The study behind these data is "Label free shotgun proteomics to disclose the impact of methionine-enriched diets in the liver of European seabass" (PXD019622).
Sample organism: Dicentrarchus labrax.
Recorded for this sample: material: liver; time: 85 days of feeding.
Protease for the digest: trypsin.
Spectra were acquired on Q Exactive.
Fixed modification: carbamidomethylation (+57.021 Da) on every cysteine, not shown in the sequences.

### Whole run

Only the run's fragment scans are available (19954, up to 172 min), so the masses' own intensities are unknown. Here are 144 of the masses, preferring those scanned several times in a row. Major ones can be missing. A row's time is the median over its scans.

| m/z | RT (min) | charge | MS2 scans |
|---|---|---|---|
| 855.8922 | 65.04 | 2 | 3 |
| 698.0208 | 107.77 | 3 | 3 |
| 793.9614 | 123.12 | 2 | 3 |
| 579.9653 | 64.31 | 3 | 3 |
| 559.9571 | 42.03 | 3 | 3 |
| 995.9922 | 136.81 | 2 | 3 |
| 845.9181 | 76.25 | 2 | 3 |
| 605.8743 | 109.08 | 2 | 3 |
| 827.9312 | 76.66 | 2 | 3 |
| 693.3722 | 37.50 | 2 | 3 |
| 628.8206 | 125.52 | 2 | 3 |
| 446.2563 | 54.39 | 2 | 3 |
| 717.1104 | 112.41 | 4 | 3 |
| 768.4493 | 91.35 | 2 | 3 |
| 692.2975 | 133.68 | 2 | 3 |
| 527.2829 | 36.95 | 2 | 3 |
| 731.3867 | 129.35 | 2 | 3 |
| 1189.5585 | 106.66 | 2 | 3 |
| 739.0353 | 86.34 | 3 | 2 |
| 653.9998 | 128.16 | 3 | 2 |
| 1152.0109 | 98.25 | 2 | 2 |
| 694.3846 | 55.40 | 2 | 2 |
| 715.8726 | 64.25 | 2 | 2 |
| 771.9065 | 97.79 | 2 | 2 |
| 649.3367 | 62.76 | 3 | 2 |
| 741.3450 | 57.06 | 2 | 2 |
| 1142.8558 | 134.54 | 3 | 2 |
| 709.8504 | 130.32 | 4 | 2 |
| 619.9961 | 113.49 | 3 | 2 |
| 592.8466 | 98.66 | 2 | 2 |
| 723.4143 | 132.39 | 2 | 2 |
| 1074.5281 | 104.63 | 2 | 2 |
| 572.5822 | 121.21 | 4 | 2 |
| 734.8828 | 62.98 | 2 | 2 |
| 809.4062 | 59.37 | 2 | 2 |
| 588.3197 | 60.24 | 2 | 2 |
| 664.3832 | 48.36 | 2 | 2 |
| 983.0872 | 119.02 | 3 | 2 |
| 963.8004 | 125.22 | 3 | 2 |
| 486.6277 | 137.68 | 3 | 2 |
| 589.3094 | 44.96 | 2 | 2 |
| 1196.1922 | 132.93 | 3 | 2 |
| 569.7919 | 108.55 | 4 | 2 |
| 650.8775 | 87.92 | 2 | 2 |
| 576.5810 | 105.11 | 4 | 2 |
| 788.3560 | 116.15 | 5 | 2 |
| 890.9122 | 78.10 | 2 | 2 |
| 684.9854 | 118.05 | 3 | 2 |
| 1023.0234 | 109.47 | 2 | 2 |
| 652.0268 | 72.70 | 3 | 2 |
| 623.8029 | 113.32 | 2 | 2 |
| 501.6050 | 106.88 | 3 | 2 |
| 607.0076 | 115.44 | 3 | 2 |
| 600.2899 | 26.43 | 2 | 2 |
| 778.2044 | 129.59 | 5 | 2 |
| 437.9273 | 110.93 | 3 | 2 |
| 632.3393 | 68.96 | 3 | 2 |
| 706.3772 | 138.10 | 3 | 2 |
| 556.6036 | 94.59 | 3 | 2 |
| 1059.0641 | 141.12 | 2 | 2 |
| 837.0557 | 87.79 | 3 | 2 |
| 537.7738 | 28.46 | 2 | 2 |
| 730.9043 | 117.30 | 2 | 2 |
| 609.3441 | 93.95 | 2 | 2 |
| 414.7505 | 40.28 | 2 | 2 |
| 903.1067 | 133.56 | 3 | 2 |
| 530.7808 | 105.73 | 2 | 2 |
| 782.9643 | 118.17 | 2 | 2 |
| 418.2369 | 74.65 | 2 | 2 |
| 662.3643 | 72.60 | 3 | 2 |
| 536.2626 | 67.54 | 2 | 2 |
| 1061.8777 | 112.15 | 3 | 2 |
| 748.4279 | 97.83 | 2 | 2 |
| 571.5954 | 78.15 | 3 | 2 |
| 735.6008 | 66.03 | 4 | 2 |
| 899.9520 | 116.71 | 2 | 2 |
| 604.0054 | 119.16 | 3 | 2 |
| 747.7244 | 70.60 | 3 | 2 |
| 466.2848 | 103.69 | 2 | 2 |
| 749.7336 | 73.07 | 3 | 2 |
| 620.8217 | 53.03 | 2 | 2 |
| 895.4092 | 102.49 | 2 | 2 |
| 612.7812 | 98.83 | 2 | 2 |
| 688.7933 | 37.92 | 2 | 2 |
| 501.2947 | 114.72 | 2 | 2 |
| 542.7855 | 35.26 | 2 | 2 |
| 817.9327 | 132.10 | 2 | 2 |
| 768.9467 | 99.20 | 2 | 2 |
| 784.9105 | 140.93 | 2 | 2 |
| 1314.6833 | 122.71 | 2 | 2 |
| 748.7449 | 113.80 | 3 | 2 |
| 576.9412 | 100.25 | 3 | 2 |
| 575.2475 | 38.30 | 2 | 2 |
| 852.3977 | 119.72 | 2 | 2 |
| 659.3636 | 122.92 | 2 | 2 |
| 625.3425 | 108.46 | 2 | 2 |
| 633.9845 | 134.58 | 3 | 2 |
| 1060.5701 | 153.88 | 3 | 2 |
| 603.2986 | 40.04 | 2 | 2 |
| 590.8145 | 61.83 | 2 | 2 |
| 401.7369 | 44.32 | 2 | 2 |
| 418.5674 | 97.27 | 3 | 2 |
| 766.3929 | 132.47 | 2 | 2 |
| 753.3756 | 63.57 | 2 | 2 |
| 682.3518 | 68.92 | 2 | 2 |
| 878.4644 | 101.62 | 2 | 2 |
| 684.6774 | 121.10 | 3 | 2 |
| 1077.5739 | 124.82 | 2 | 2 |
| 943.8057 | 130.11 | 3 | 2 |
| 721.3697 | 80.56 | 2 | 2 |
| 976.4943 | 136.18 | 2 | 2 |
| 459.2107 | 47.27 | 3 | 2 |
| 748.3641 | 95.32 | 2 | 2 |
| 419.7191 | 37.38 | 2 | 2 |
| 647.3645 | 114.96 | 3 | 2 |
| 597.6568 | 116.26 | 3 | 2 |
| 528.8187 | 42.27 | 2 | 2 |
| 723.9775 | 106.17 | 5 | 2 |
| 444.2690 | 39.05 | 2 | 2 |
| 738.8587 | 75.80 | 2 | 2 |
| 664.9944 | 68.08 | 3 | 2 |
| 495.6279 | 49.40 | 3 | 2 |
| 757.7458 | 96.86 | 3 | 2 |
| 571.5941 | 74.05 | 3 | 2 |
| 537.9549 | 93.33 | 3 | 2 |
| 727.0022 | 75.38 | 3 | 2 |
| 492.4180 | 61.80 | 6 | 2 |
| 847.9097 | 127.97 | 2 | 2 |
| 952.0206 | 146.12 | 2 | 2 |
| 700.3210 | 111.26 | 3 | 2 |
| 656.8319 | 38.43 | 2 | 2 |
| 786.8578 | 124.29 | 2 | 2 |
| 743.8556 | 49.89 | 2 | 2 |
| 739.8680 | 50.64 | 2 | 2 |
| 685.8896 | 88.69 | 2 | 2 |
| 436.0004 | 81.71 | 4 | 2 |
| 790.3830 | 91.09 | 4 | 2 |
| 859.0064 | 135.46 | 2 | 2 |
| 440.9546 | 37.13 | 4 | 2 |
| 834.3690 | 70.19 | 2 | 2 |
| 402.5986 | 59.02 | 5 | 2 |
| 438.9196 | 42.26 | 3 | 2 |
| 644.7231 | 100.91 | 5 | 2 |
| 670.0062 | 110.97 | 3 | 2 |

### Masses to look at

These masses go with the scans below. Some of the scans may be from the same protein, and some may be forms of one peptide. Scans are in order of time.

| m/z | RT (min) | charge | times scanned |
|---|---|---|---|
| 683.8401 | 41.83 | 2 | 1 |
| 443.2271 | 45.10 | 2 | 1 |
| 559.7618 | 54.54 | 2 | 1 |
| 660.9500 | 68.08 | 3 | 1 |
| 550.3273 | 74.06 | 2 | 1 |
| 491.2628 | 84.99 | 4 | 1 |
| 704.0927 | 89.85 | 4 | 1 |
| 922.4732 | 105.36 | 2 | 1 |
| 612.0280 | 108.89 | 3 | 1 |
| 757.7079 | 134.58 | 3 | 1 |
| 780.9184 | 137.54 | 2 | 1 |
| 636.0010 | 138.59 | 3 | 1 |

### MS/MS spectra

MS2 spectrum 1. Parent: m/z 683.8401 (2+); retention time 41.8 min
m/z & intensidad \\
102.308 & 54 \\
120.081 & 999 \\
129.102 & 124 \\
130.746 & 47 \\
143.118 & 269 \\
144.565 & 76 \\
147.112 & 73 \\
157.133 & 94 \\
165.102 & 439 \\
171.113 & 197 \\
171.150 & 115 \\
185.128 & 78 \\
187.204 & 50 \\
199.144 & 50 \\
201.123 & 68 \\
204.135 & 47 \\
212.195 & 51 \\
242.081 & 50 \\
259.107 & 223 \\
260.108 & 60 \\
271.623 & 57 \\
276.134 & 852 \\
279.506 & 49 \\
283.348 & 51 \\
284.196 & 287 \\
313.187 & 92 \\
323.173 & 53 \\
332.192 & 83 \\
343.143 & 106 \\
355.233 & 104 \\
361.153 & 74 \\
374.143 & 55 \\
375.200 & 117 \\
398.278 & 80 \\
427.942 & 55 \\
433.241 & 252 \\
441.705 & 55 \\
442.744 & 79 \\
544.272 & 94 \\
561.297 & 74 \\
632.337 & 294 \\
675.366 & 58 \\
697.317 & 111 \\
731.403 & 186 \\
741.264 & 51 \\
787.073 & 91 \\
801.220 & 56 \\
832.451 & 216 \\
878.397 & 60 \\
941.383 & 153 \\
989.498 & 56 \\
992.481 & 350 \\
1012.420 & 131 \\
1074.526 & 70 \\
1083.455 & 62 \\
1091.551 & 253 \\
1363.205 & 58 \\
Peak identities: y_1 (147.112), y_3 (332.192), y_4 (433.241), y_5 (561.297), y_6 (632.337), y_7 (731.403), y_8 (832.451), y_9 (992.481), y_10 (1091.551), b_2 (276.134), b_3 (375.200), y_1-H2O (129.102), y_5-NH3 (544.272), y_10-NH3 (1074.526), b_2-NH3 (259.107), VA-CO internal (143.118), VA internal (171.113), TV internal (201.123), VC internal (260.108), VCT-H2O internal (343.143), VCT internal (361.153), immonium F (120.081)
Suggested sequence: FQVCTVAQTGQK (high)
Protein: Cold shock domain-containing protein E1 (A0A8C4II24)

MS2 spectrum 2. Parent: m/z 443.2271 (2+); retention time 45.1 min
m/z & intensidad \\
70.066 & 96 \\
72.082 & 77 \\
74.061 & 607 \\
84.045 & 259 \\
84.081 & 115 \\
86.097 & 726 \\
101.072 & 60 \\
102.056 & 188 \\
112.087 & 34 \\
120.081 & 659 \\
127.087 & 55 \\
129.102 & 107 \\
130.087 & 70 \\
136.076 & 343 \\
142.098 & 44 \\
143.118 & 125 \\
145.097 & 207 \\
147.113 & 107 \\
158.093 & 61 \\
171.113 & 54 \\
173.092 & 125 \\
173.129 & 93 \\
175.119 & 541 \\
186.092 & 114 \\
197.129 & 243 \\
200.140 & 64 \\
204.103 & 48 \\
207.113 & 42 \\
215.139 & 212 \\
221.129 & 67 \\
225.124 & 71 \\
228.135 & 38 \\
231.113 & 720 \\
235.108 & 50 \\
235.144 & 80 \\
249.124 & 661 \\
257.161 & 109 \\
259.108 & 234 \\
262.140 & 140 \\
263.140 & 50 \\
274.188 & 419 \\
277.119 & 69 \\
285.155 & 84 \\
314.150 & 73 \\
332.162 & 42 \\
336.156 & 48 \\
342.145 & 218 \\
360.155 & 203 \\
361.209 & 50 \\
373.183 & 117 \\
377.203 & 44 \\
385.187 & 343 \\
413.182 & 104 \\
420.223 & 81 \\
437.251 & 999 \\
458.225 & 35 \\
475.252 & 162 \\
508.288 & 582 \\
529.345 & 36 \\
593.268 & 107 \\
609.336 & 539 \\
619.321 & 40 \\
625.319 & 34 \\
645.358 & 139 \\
Peak identities: y_1 (175.119), y_2 (274.188), y_3 (437.251), y_4 (508.288), y_5 (609.336), b_2 (277.119), y_1-NH3 (158.093), y_2-NH3 (257.161), y_3-NH3 (420.223), b_2-H2O (259.108), b_3-H2O (360.155), a_1 (102.056), a_2 (249.124), TA-CO internal (145.097), TA internal (173.092), AY-CO internal (207.113), AY internal (235.108), YV-CO internal (235.144), YV internal (263.140), TAY internal (336.156), immonium V (72.082), immonium T (74.061), immonium E-H2O (84.045), immonium R-NH3 (112.087), immonium F (120.081), immonium Y (136.076)
Suggested sequence: EFTAYVR (high)
Protein: Heme binding protein 2 (A0A8C4HKC3)
Looks chimeric with: RSEYGLTFTEK/3 at m/z 444.23, with y_1 (147.113), b_3 (373.183), y_3 (377.203), b_5 (593.268), y_5 (625.319)

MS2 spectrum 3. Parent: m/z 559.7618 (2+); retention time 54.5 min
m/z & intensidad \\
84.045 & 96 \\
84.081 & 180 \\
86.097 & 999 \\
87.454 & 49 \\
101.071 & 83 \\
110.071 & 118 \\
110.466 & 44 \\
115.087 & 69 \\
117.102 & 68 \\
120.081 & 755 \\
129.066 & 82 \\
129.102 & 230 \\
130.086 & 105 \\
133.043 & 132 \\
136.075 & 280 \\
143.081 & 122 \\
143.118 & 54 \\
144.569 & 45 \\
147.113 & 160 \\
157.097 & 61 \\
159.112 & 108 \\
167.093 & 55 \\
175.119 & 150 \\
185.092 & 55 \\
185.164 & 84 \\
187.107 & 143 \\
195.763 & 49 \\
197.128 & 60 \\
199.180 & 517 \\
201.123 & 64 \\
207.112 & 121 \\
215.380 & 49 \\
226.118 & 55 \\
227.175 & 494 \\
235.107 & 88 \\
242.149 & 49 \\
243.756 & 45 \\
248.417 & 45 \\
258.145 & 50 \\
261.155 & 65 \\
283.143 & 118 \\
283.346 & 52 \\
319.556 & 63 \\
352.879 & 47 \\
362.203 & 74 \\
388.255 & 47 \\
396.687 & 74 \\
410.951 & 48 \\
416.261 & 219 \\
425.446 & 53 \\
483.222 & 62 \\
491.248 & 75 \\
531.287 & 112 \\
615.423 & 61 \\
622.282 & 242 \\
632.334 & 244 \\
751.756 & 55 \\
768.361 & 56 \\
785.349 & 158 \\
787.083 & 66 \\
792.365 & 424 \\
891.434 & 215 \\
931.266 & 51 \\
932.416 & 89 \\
Peak identities: y_1 (147.113), y_2 (261.155), y_3 (362.203), y_4 (491.248), y_5 (622.282), y_6 (785.349), y_7 (932.416), b_2 (187.107), y_1-H2O (129.102), y_1-NH3 (130.086), a_2 (159.112), immonium E-H2O (84.045), immonium K-NH3 (84.081), immonium F (120.081), immonium Y (136.075)
Suggested sequence: VSFYMETNK (high)
Protein: Cold shock domain-containing protein E1 (A0A8C4II24)
Looks chimeric with: LLVCTDVAAR/2 at m/z 559.31, with y_1 (175.119), b_2 (227.175), y_4 (416.261), y_5 (531.287), y_6 (632.334), y_7 (792.365), y_8 (891.434)

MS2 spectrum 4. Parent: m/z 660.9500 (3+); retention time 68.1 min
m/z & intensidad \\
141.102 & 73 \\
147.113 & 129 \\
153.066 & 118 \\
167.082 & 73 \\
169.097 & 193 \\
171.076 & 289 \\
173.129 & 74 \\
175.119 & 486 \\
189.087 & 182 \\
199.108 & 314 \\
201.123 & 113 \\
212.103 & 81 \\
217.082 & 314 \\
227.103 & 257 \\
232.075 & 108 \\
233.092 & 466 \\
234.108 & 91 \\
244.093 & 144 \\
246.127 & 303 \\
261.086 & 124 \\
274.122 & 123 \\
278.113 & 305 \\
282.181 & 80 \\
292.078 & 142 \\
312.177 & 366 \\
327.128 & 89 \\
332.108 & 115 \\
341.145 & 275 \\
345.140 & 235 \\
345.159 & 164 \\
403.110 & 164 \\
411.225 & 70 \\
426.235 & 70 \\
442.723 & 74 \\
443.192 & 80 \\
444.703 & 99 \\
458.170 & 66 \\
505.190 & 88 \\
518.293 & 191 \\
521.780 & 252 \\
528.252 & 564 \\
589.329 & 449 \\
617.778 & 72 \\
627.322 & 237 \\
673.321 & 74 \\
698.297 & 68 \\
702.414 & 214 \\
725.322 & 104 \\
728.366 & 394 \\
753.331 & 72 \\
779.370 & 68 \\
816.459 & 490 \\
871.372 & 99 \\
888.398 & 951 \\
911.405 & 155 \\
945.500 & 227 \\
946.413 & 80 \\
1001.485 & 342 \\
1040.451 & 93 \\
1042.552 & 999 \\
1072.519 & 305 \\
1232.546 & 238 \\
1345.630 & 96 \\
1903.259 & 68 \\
Peak identities: y_1 (175.119), y_2 (312.177), y_4 (528.252), y_5 (627.322), y_6 (728.366), y_7 (888.398), y_7 2+ (444.703), y_8 (1001.485), y_9 (1072.519), y_10 (1232.546), y_11 (1345.630), y_11 2+ (673.321), y_12 2+ (753.331), b_2 (217.082), b_3 (345.140), y_7-NH3 (871.372), b_3-H2O (327.128), b_4-H2O (458.170), a_2 (189.087), ICA internal (345.159), CICA internal (505.190)
Suggested sequence: TDQMCICAICTVSEHR (high)
Protein: FinTRIM family, member 82 (ftr82, A0A8P4GAA8)
Looks chimeric with: YNPENLATLER/2 at m/z 660.33, with b_2 (278.113), y_4 (518.293), y_5 (589.329), y_6 (702.414), y_7 (816.459), y_8 (945.500), y_9 (1042.552)

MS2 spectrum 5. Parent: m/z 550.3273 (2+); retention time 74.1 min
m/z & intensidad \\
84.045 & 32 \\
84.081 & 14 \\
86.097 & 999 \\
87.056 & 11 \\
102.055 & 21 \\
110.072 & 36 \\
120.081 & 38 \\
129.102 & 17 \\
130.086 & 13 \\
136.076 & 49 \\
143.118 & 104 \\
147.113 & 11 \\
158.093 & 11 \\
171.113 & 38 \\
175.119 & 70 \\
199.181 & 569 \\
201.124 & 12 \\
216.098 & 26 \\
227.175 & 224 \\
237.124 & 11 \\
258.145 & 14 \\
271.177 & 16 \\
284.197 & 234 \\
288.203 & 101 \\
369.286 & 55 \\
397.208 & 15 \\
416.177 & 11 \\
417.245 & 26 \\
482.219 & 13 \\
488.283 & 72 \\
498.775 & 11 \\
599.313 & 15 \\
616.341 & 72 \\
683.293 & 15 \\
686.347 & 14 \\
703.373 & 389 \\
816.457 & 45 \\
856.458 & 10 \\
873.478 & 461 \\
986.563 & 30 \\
Peak identities: y_1 (175.119), y_2 (288.203), y_3 (417.245), y_4 (488.283), y_5 (616.341), y_6 (703.373), y_7 (816.457), y_8 (873.478), y_9 (986.563), b_2 (227.175), b_3 (284.197), y_1-NH3 (158.093), y_2-NH3 (271.177), y_5-NH3 (599.313), y_6-NH3 (686.347), y_8-NH3 (856.458), a_2 (199.181), LG-CO internal (143.118), LG internal (171.113), IS internal (201.124), SQ internal (216.098), GIS internal (258.145), SQAE internal (416.177), immonium E-H2O (84.045), immonium L/I (86.097), immonium E (102.055)
Suggested sequence: LLGISQAEIR (high)
Protein: FinTRIM family, member 82 (ftr82, A0A8P4GAA8)

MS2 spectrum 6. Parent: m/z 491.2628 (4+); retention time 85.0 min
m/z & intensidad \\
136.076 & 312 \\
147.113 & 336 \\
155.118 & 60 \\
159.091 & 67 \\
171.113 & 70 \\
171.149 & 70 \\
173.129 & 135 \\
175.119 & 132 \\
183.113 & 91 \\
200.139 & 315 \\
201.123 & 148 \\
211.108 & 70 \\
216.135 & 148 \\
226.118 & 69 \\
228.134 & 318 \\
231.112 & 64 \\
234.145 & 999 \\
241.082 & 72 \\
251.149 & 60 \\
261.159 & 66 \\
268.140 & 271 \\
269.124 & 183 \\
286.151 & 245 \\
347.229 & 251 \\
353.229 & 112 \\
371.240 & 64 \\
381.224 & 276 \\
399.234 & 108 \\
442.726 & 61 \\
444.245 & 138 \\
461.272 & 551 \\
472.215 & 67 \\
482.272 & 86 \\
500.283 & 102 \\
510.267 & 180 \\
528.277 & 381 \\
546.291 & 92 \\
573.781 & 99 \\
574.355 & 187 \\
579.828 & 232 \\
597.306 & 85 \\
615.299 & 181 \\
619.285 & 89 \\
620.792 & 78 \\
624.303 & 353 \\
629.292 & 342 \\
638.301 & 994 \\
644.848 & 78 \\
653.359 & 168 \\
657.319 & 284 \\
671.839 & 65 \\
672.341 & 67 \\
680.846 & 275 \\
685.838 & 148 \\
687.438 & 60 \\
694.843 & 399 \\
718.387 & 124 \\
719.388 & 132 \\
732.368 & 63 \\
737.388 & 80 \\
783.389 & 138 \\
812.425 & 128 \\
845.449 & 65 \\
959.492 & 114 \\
Peak identities: y_1 (147.113), y_2 (234.145), y_3 (347.229), y_4 (461.272), y_5 (574.355), y_6 (687.438), y_10 2+ (579.828), y_11 2+ (653.359), b_2 (286.151), b_3 (399.234), b_4 (528.277), b_5 (657.319), b_9 2+ (573.781), b_10 2+ (638.301), b_11 2+ (694.843), y_2-H2O (216.135), y_4-NH3 (444.245), y_11-NH3 2+ (644.848), b_2-H2O (268.140), b_2-NH3 (269.124), b_3-H2O (381.224), b_4-H2O (510.267), b_10-H2O 2+ (629.292), b_11-H2O 2+ (685.838), a_3 (371.240), a_4 (500.283), IS-CO internal (173.129), IS-H2O internal (183.113), LN-CO internal (200.139), IS internal (201.123), LN internal (228.134), GREE internal (472.215)
Suggested sequence: ERLEEFGREELLNISK (high)
Protein: FinTRIM family, member 82 (ftr82, A0A8P4GAA8)

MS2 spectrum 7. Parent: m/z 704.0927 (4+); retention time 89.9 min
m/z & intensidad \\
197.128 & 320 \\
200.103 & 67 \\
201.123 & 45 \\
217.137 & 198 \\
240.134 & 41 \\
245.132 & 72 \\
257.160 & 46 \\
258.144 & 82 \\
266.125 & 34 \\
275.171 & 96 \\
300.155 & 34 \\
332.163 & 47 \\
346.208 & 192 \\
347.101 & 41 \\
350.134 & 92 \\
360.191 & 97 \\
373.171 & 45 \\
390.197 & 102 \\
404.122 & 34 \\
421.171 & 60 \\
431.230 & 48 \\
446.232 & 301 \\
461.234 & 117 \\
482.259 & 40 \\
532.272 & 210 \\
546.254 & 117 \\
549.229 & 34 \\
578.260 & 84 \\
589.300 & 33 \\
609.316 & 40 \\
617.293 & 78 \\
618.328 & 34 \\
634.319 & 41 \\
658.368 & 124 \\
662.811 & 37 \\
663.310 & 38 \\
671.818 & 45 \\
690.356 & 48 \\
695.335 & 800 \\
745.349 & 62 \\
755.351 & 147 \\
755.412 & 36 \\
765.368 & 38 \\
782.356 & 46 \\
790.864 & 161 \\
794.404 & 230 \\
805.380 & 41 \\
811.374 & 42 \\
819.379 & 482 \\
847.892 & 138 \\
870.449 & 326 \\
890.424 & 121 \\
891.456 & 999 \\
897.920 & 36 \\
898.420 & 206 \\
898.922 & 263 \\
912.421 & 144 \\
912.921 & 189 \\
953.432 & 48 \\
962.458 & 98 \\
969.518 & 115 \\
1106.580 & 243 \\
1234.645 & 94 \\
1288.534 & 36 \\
Peak identities: y_2 (275.171), y_3 (346.208), y_4 (461.234), y_5 (532.272), y_6 (695.335), y_7 (794.404), y_8 (891.456), y_8 2+ (446.232), b_2 (245.132), b_3 (332.163), b_6 (658.368), b_8 (870.449), b_9 (969.518), b_10 (1106.580), b_11 (1234.645), b_13 2+ (755.351), b_14 2+ (790.864), b_15 2+ (819.379), b_16 2+ (912.421), y_2-H2O (257.160), y_2-NH3 (258.144), b_14-NH3 2+ (782.356), b_17-NH3 2+ (953.432), a_2 (217.137), VP internal (197.128), AQ internal (200.103), LS internal (201.123), HQ internal (266.125), CDA internal (347.101), YAD internal (350.134), PVY internal (360.191), QCD internal (404.122), YADA internal (421.171), PVYA internal (431.230), PVYAD internal (546.254), PVYADA internal (617.293), b_16 2+ isotope (912.921)
Suggested sequence: MLSIGRPDVHQCDAGWVPVYADAQK (high)
Protein: Cytosolic Fe-S cluster assembly factor nubp2 (NUBP2, E6ZGY1)

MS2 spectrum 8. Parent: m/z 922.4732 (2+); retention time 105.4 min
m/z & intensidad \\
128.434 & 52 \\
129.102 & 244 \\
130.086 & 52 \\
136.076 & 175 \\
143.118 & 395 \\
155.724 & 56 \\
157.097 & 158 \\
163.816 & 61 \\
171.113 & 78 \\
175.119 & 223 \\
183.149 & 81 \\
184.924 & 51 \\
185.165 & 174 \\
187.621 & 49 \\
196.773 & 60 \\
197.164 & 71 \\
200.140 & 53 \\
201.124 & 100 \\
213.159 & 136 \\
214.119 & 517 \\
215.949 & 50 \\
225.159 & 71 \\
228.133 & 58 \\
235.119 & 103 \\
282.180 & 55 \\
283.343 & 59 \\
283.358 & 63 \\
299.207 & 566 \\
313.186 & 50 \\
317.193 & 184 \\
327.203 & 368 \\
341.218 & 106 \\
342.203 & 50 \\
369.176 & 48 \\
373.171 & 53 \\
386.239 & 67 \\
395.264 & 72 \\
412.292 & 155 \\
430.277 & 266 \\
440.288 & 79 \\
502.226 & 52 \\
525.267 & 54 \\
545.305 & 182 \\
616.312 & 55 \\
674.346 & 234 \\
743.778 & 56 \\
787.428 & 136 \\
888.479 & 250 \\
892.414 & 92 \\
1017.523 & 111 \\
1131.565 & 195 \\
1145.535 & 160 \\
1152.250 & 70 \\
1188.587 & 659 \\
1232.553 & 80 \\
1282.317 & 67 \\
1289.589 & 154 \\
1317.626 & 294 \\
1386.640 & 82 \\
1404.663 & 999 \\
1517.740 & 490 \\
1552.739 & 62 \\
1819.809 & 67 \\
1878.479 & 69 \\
Peak identities: y_1 (175.119), y_3 (317.193), y_4 (430.277), y_5 (545.305), y_6 (674.346), y_7 (787.428), y_8 (888.479), y_9 (1017.523), y_10 (1131.565), y_11 (1188.587), y_12 (1317.626), y_13 (1404.663), y_14 (1517.740), b_2 (157.097), b_3 (214.119), b_4 (327.203), b_5 (440.288), y_13-H2O (1386.640), a_2 (129.102), a_4 (299.207), a_5 (412.292), GI-CO internal (143.118), GI internal (171.113), IS internal (201.124)
Suggested sequence: GVGIISEGNETIEDIAAR (high)
Protein: a variant or close relative of Sodium/potassium-transporting ATPase subunit alpha (A0A0H4U807)

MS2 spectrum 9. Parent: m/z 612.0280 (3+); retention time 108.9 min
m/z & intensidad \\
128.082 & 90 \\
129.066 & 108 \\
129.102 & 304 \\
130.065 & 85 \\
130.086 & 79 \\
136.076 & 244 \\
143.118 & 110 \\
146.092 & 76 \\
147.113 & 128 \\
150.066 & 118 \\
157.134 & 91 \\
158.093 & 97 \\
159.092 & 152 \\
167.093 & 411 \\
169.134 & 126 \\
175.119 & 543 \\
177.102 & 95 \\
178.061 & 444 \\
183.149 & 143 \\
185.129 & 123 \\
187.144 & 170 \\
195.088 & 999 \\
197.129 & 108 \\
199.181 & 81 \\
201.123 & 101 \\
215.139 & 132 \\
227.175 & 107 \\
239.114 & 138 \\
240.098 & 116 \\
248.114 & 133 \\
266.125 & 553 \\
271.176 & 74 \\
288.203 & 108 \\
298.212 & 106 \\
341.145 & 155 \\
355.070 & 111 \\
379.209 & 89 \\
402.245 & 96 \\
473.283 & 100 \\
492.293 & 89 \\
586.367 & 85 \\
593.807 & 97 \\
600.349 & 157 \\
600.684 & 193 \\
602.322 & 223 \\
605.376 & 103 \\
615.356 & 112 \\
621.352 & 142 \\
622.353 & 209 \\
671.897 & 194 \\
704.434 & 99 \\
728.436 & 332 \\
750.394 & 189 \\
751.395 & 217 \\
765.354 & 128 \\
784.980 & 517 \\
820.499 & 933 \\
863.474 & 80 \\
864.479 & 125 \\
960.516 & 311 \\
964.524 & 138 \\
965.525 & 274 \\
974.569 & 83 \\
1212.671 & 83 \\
Peak identities: y_1 (175.119), y_2 (288.203), y_8 (960.516), y_12 2+ (728.436), y_13 2+ (784.980), y_14 2+ (820.499), b_2 (195.088), b_3 (266.125), b_4 (379.209), b_5 (492.293), b_6 (605.376), b_11 2+ (615.356), b_12 2+ (671.897), y_1-NH3 (158.093), y_2-NH3 (271.176), b_3-H2O (248.114), b_11-NH3 (1212.671), a_2 (167.093), AL-CO internal (157.134), AL internal (185.129), LL-CO internal (199.181), LL internal (227.175), ALL internal (298.212)
Suggested sequence: GHALLILRPEELGFLR (high)
Protein: ATP-dependent RNA helicase (A0A8P4G1W0)

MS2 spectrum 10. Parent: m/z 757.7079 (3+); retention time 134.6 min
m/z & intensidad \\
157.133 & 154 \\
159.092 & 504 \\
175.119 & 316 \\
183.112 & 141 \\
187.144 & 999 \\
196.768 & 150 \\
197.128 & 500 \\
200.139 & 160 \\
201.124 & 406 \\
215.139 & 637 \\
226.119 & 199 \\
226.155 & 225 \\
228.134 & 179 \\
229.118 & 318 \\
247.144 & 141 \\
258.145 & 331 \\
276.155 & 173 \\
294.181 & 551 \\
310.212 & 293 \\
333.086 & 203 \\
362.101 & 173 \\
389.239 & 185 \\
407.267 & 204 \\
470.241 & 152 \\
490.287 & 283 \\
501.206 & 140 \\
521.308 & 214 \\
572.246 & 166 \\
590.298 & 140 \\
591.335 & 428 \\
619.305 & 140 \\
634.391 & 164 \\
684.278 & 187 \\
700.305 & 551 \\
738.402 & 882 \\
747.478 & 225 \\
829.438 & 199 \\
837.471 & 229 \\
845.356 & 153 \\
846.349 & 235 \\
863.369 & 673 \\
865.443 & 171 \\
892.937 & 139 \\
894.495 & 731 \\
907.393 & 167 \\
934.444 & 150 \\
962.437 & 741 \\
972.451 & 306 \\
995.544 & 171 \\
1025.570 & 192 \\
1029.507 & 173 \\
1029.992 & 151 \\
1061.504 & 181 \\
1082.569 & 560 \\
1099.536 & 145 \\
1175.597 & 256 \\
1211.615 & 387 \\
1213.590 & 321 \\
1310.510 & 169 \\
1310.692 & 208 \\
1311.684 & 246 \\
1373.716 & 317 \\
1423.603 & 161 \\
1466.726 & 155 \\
Peak identities: y_2 (294.181), y_3 (407.267), y_4 (521.308), y_5 (634.391), y_6 (747.478), y_8 (1025.570), y_11 (1373.716), y_16 2+ (972.451), b_2 (215.139), b_2-H2O (197.128), b_3-H2O (310.212), b_4-H2O (470.241), a_2 (187.144), CGD internal (333.086)
Suggested sequence: ITICGDTHGQYYDLLNIFK (high)
Protein: Serine/threonine-protein phosphatase (ppp5c, A0A8C4EX01)

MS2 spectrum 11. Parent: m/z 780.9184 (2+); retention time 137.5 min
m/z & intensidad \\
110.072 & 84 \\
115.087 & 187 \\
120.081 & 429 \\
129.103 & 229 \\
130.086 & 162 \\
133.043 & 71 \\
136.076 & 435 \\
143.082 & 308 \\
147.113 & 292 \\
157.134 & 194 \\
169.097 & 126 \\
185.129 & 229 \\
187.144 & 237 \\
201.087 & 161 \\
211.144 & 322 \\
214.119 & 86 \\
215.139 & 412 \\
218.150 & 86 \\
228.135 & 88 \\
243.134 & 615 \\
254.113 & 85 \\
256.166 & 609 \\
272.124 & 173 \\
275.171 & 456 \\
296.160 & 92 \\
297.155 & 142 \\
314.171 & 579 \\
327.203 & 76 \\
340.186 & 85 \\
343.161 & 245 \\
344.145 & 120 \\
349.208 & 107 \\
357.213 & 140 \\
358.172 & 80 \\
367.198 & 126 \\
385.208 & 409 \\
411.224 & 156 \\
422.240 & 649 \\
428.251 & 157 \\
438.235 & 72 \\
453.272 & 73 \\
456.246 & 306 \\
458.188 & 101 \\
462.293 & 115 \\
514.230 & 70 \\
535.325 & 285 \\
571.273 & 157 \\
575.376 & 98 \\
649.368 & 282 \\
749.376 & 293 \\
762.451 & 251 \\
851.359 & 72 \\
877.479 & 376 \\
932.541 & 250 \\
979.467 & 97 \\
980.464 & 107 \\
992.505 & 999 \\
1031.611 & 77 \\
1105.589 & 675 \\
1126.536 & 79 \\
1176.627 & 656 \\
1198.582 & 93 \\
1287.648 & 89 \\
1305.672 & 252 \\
Peak identities: y_1 (147.113), y_2 (218.150), y_3 (275.171), y_4 (422.240), y_5 (535.325), y_6 (649.368), y_7 (762.451), y_8 (877.479), y_9 (992.505), y_10 (1105.589), y_11 (1176.627), y_12 (1305.672), b_2 (143.082), b_3 (256.166), b_4 (385.208), b_5 (456.246), y_1-H2O (129.103), y_1-NH3 (130.086), y_12-H2O (1287.648), b_4-H2O (367.198), b_5-H2O (438.235), a_2 (115.087), a_4 (357.213), a_5 (428.251), AL-CO internal (157.134), AL internal (185.129), EA internal (201.087), LE-CO internal (215.139), LN internal (228.135), LE internal (243.134), ALE-H2O internal (296.160), ALE internal (314.171), DLN internal (343.161), LDD internal (344.145), DDLN internal (458.188), immonium F (120.081)
Suggested sequence: AALEALDDLNLFGAK (high)
Protein: Phosphorylase b kinase regulatory subunit (phka1a, A0A8C4HTU6)

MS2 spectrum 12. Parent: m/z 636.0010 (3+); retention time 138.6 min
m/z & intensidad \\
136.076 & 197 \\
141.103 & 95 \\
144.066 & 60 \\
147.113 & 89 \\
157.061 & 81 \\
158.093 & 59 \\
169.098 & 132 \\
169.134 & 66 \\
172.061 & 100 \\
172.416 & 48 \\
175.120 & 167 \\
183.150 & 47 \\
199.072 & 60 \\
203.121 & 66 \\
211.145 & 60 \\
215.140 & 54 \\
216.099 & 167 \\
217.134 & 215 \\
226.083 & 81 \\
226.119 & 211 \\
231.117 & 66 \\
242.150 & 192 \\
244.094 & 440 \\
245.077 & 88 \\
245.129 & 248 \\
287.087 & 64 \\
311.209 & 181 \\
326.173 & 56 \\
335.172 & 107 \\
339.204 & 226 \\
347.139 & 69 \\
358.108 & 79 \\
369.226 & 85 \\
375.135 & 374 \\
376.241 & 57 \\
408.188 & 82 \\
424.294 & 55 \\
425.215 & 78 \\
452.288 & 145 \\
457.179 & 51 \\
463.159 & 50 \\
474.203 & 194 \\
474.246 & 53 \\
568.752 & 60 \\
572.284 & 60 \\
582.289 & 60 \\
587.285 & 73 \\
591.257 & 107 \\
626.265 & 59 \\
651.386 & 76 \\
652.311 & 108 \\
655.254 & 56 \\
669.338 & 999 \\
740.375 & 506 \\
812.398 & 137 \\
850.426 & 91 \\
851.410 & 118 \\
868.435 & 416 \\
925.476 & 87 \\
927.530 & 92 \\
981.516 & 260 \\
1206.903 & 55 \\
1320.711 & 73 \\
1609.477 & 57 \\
Peak identities: y_1 (175.120), y_3 (425.215), y_4 (572.284), y_5 (669.338), y_5 2+ (335.172), y_6 (740.375), y_7 (868.435), y_8 (981.516), b_2 (244.094), b_3 (375.135), b_4 (474.203), b_5 (587.285), b_8 (812.398), b_9 (925.476), y_1-NH3 (158.093), y_3-NH3 (408.188), y_5-NH3 (652.311), y_7-H2O (850.426), y_7-NH3 (851.410), b_2-H2O (226.083), b_3-NH3 (358.108), b_4-NH3 (457.179), a_2 (216.099), a_3 (347.139), PA-CO internal (141.103), PA internal (169.098), LP-CO internal (183.150), MV-CO internal (203.121), LP internal (211.145), PF-CO internal (217.134), PAG internal (226.119), MV internal (231.117), LQ internal (242.150), PF internal (245.129), LPAG internal (339.204), PAGIL internal (452.288), immonium Y (136.076)
Suggested sequence: NEMVLPAGILQAPFYSR (high)
Protein: Endothelin-converting enzyme 1 (ECE1, E6ZEV2)

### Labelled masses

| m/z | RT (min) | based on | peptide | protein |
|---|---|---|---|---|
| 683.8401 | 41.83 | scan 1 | FQVCTVAQTGQK | Cold shock domain-containing protein E1 (A0A8C4II24) |
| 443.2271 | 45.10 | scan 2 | EFTAYVR | Heme binding protein 2 (A0A8C4HKC3) |
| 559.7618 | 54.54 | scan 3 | VSFYMETNK | Cold shock domain-containing protein E1 (A0A8C4II24) |
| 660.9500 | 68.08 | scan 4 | TDQMCICAICTVSEHR | ftr82 |
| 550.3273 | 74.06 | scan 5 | LLGISQAEIR | ftr82 |
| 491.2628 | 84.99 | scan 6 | ERLEEFGREELLNISK | ftr82 |
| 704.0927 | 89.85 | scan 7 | MLSIGRPDVHQCDAGWVPVYADAQK | NUBP2 |
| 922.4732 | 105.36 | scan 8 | GVGIISEGNETIEDIAAR | a variant or close relative of Sodium/potassium-transporting ATPase subunit alpha (A0A0H4U807) |
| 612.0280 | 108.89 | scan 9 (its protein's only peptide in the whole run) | GHALLILRPEELGFLR | ATP-dependent RNA helicase (A0A8P4G1W0) (rests on one peptide) |
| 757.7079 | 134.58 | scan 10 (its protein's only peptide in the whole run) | ITICGDTHGQYYDLLNIFK | ppp5c (rests on one peptide) |
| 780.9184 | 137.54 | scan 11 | AALEALDDLNLFGAK | phka1a |
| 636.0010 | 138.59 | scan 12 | NEMVLPAGILQAPFYSR | ECE1 |

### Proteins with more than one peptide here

- Scans 1 and 3: 2 peptides of Cold shock domain-containing protein E1 (A0A8C4II24). These scans cover residues 229-237 and 731-742 of its 875 residues.
- Scans 4, 5 and 6: 3 peptides of FinTRIM family, member 82 (ftr82, A0A8P4GAA8). These scans cover residues 167-182, 199-208 and 344-359 of its 574 residues.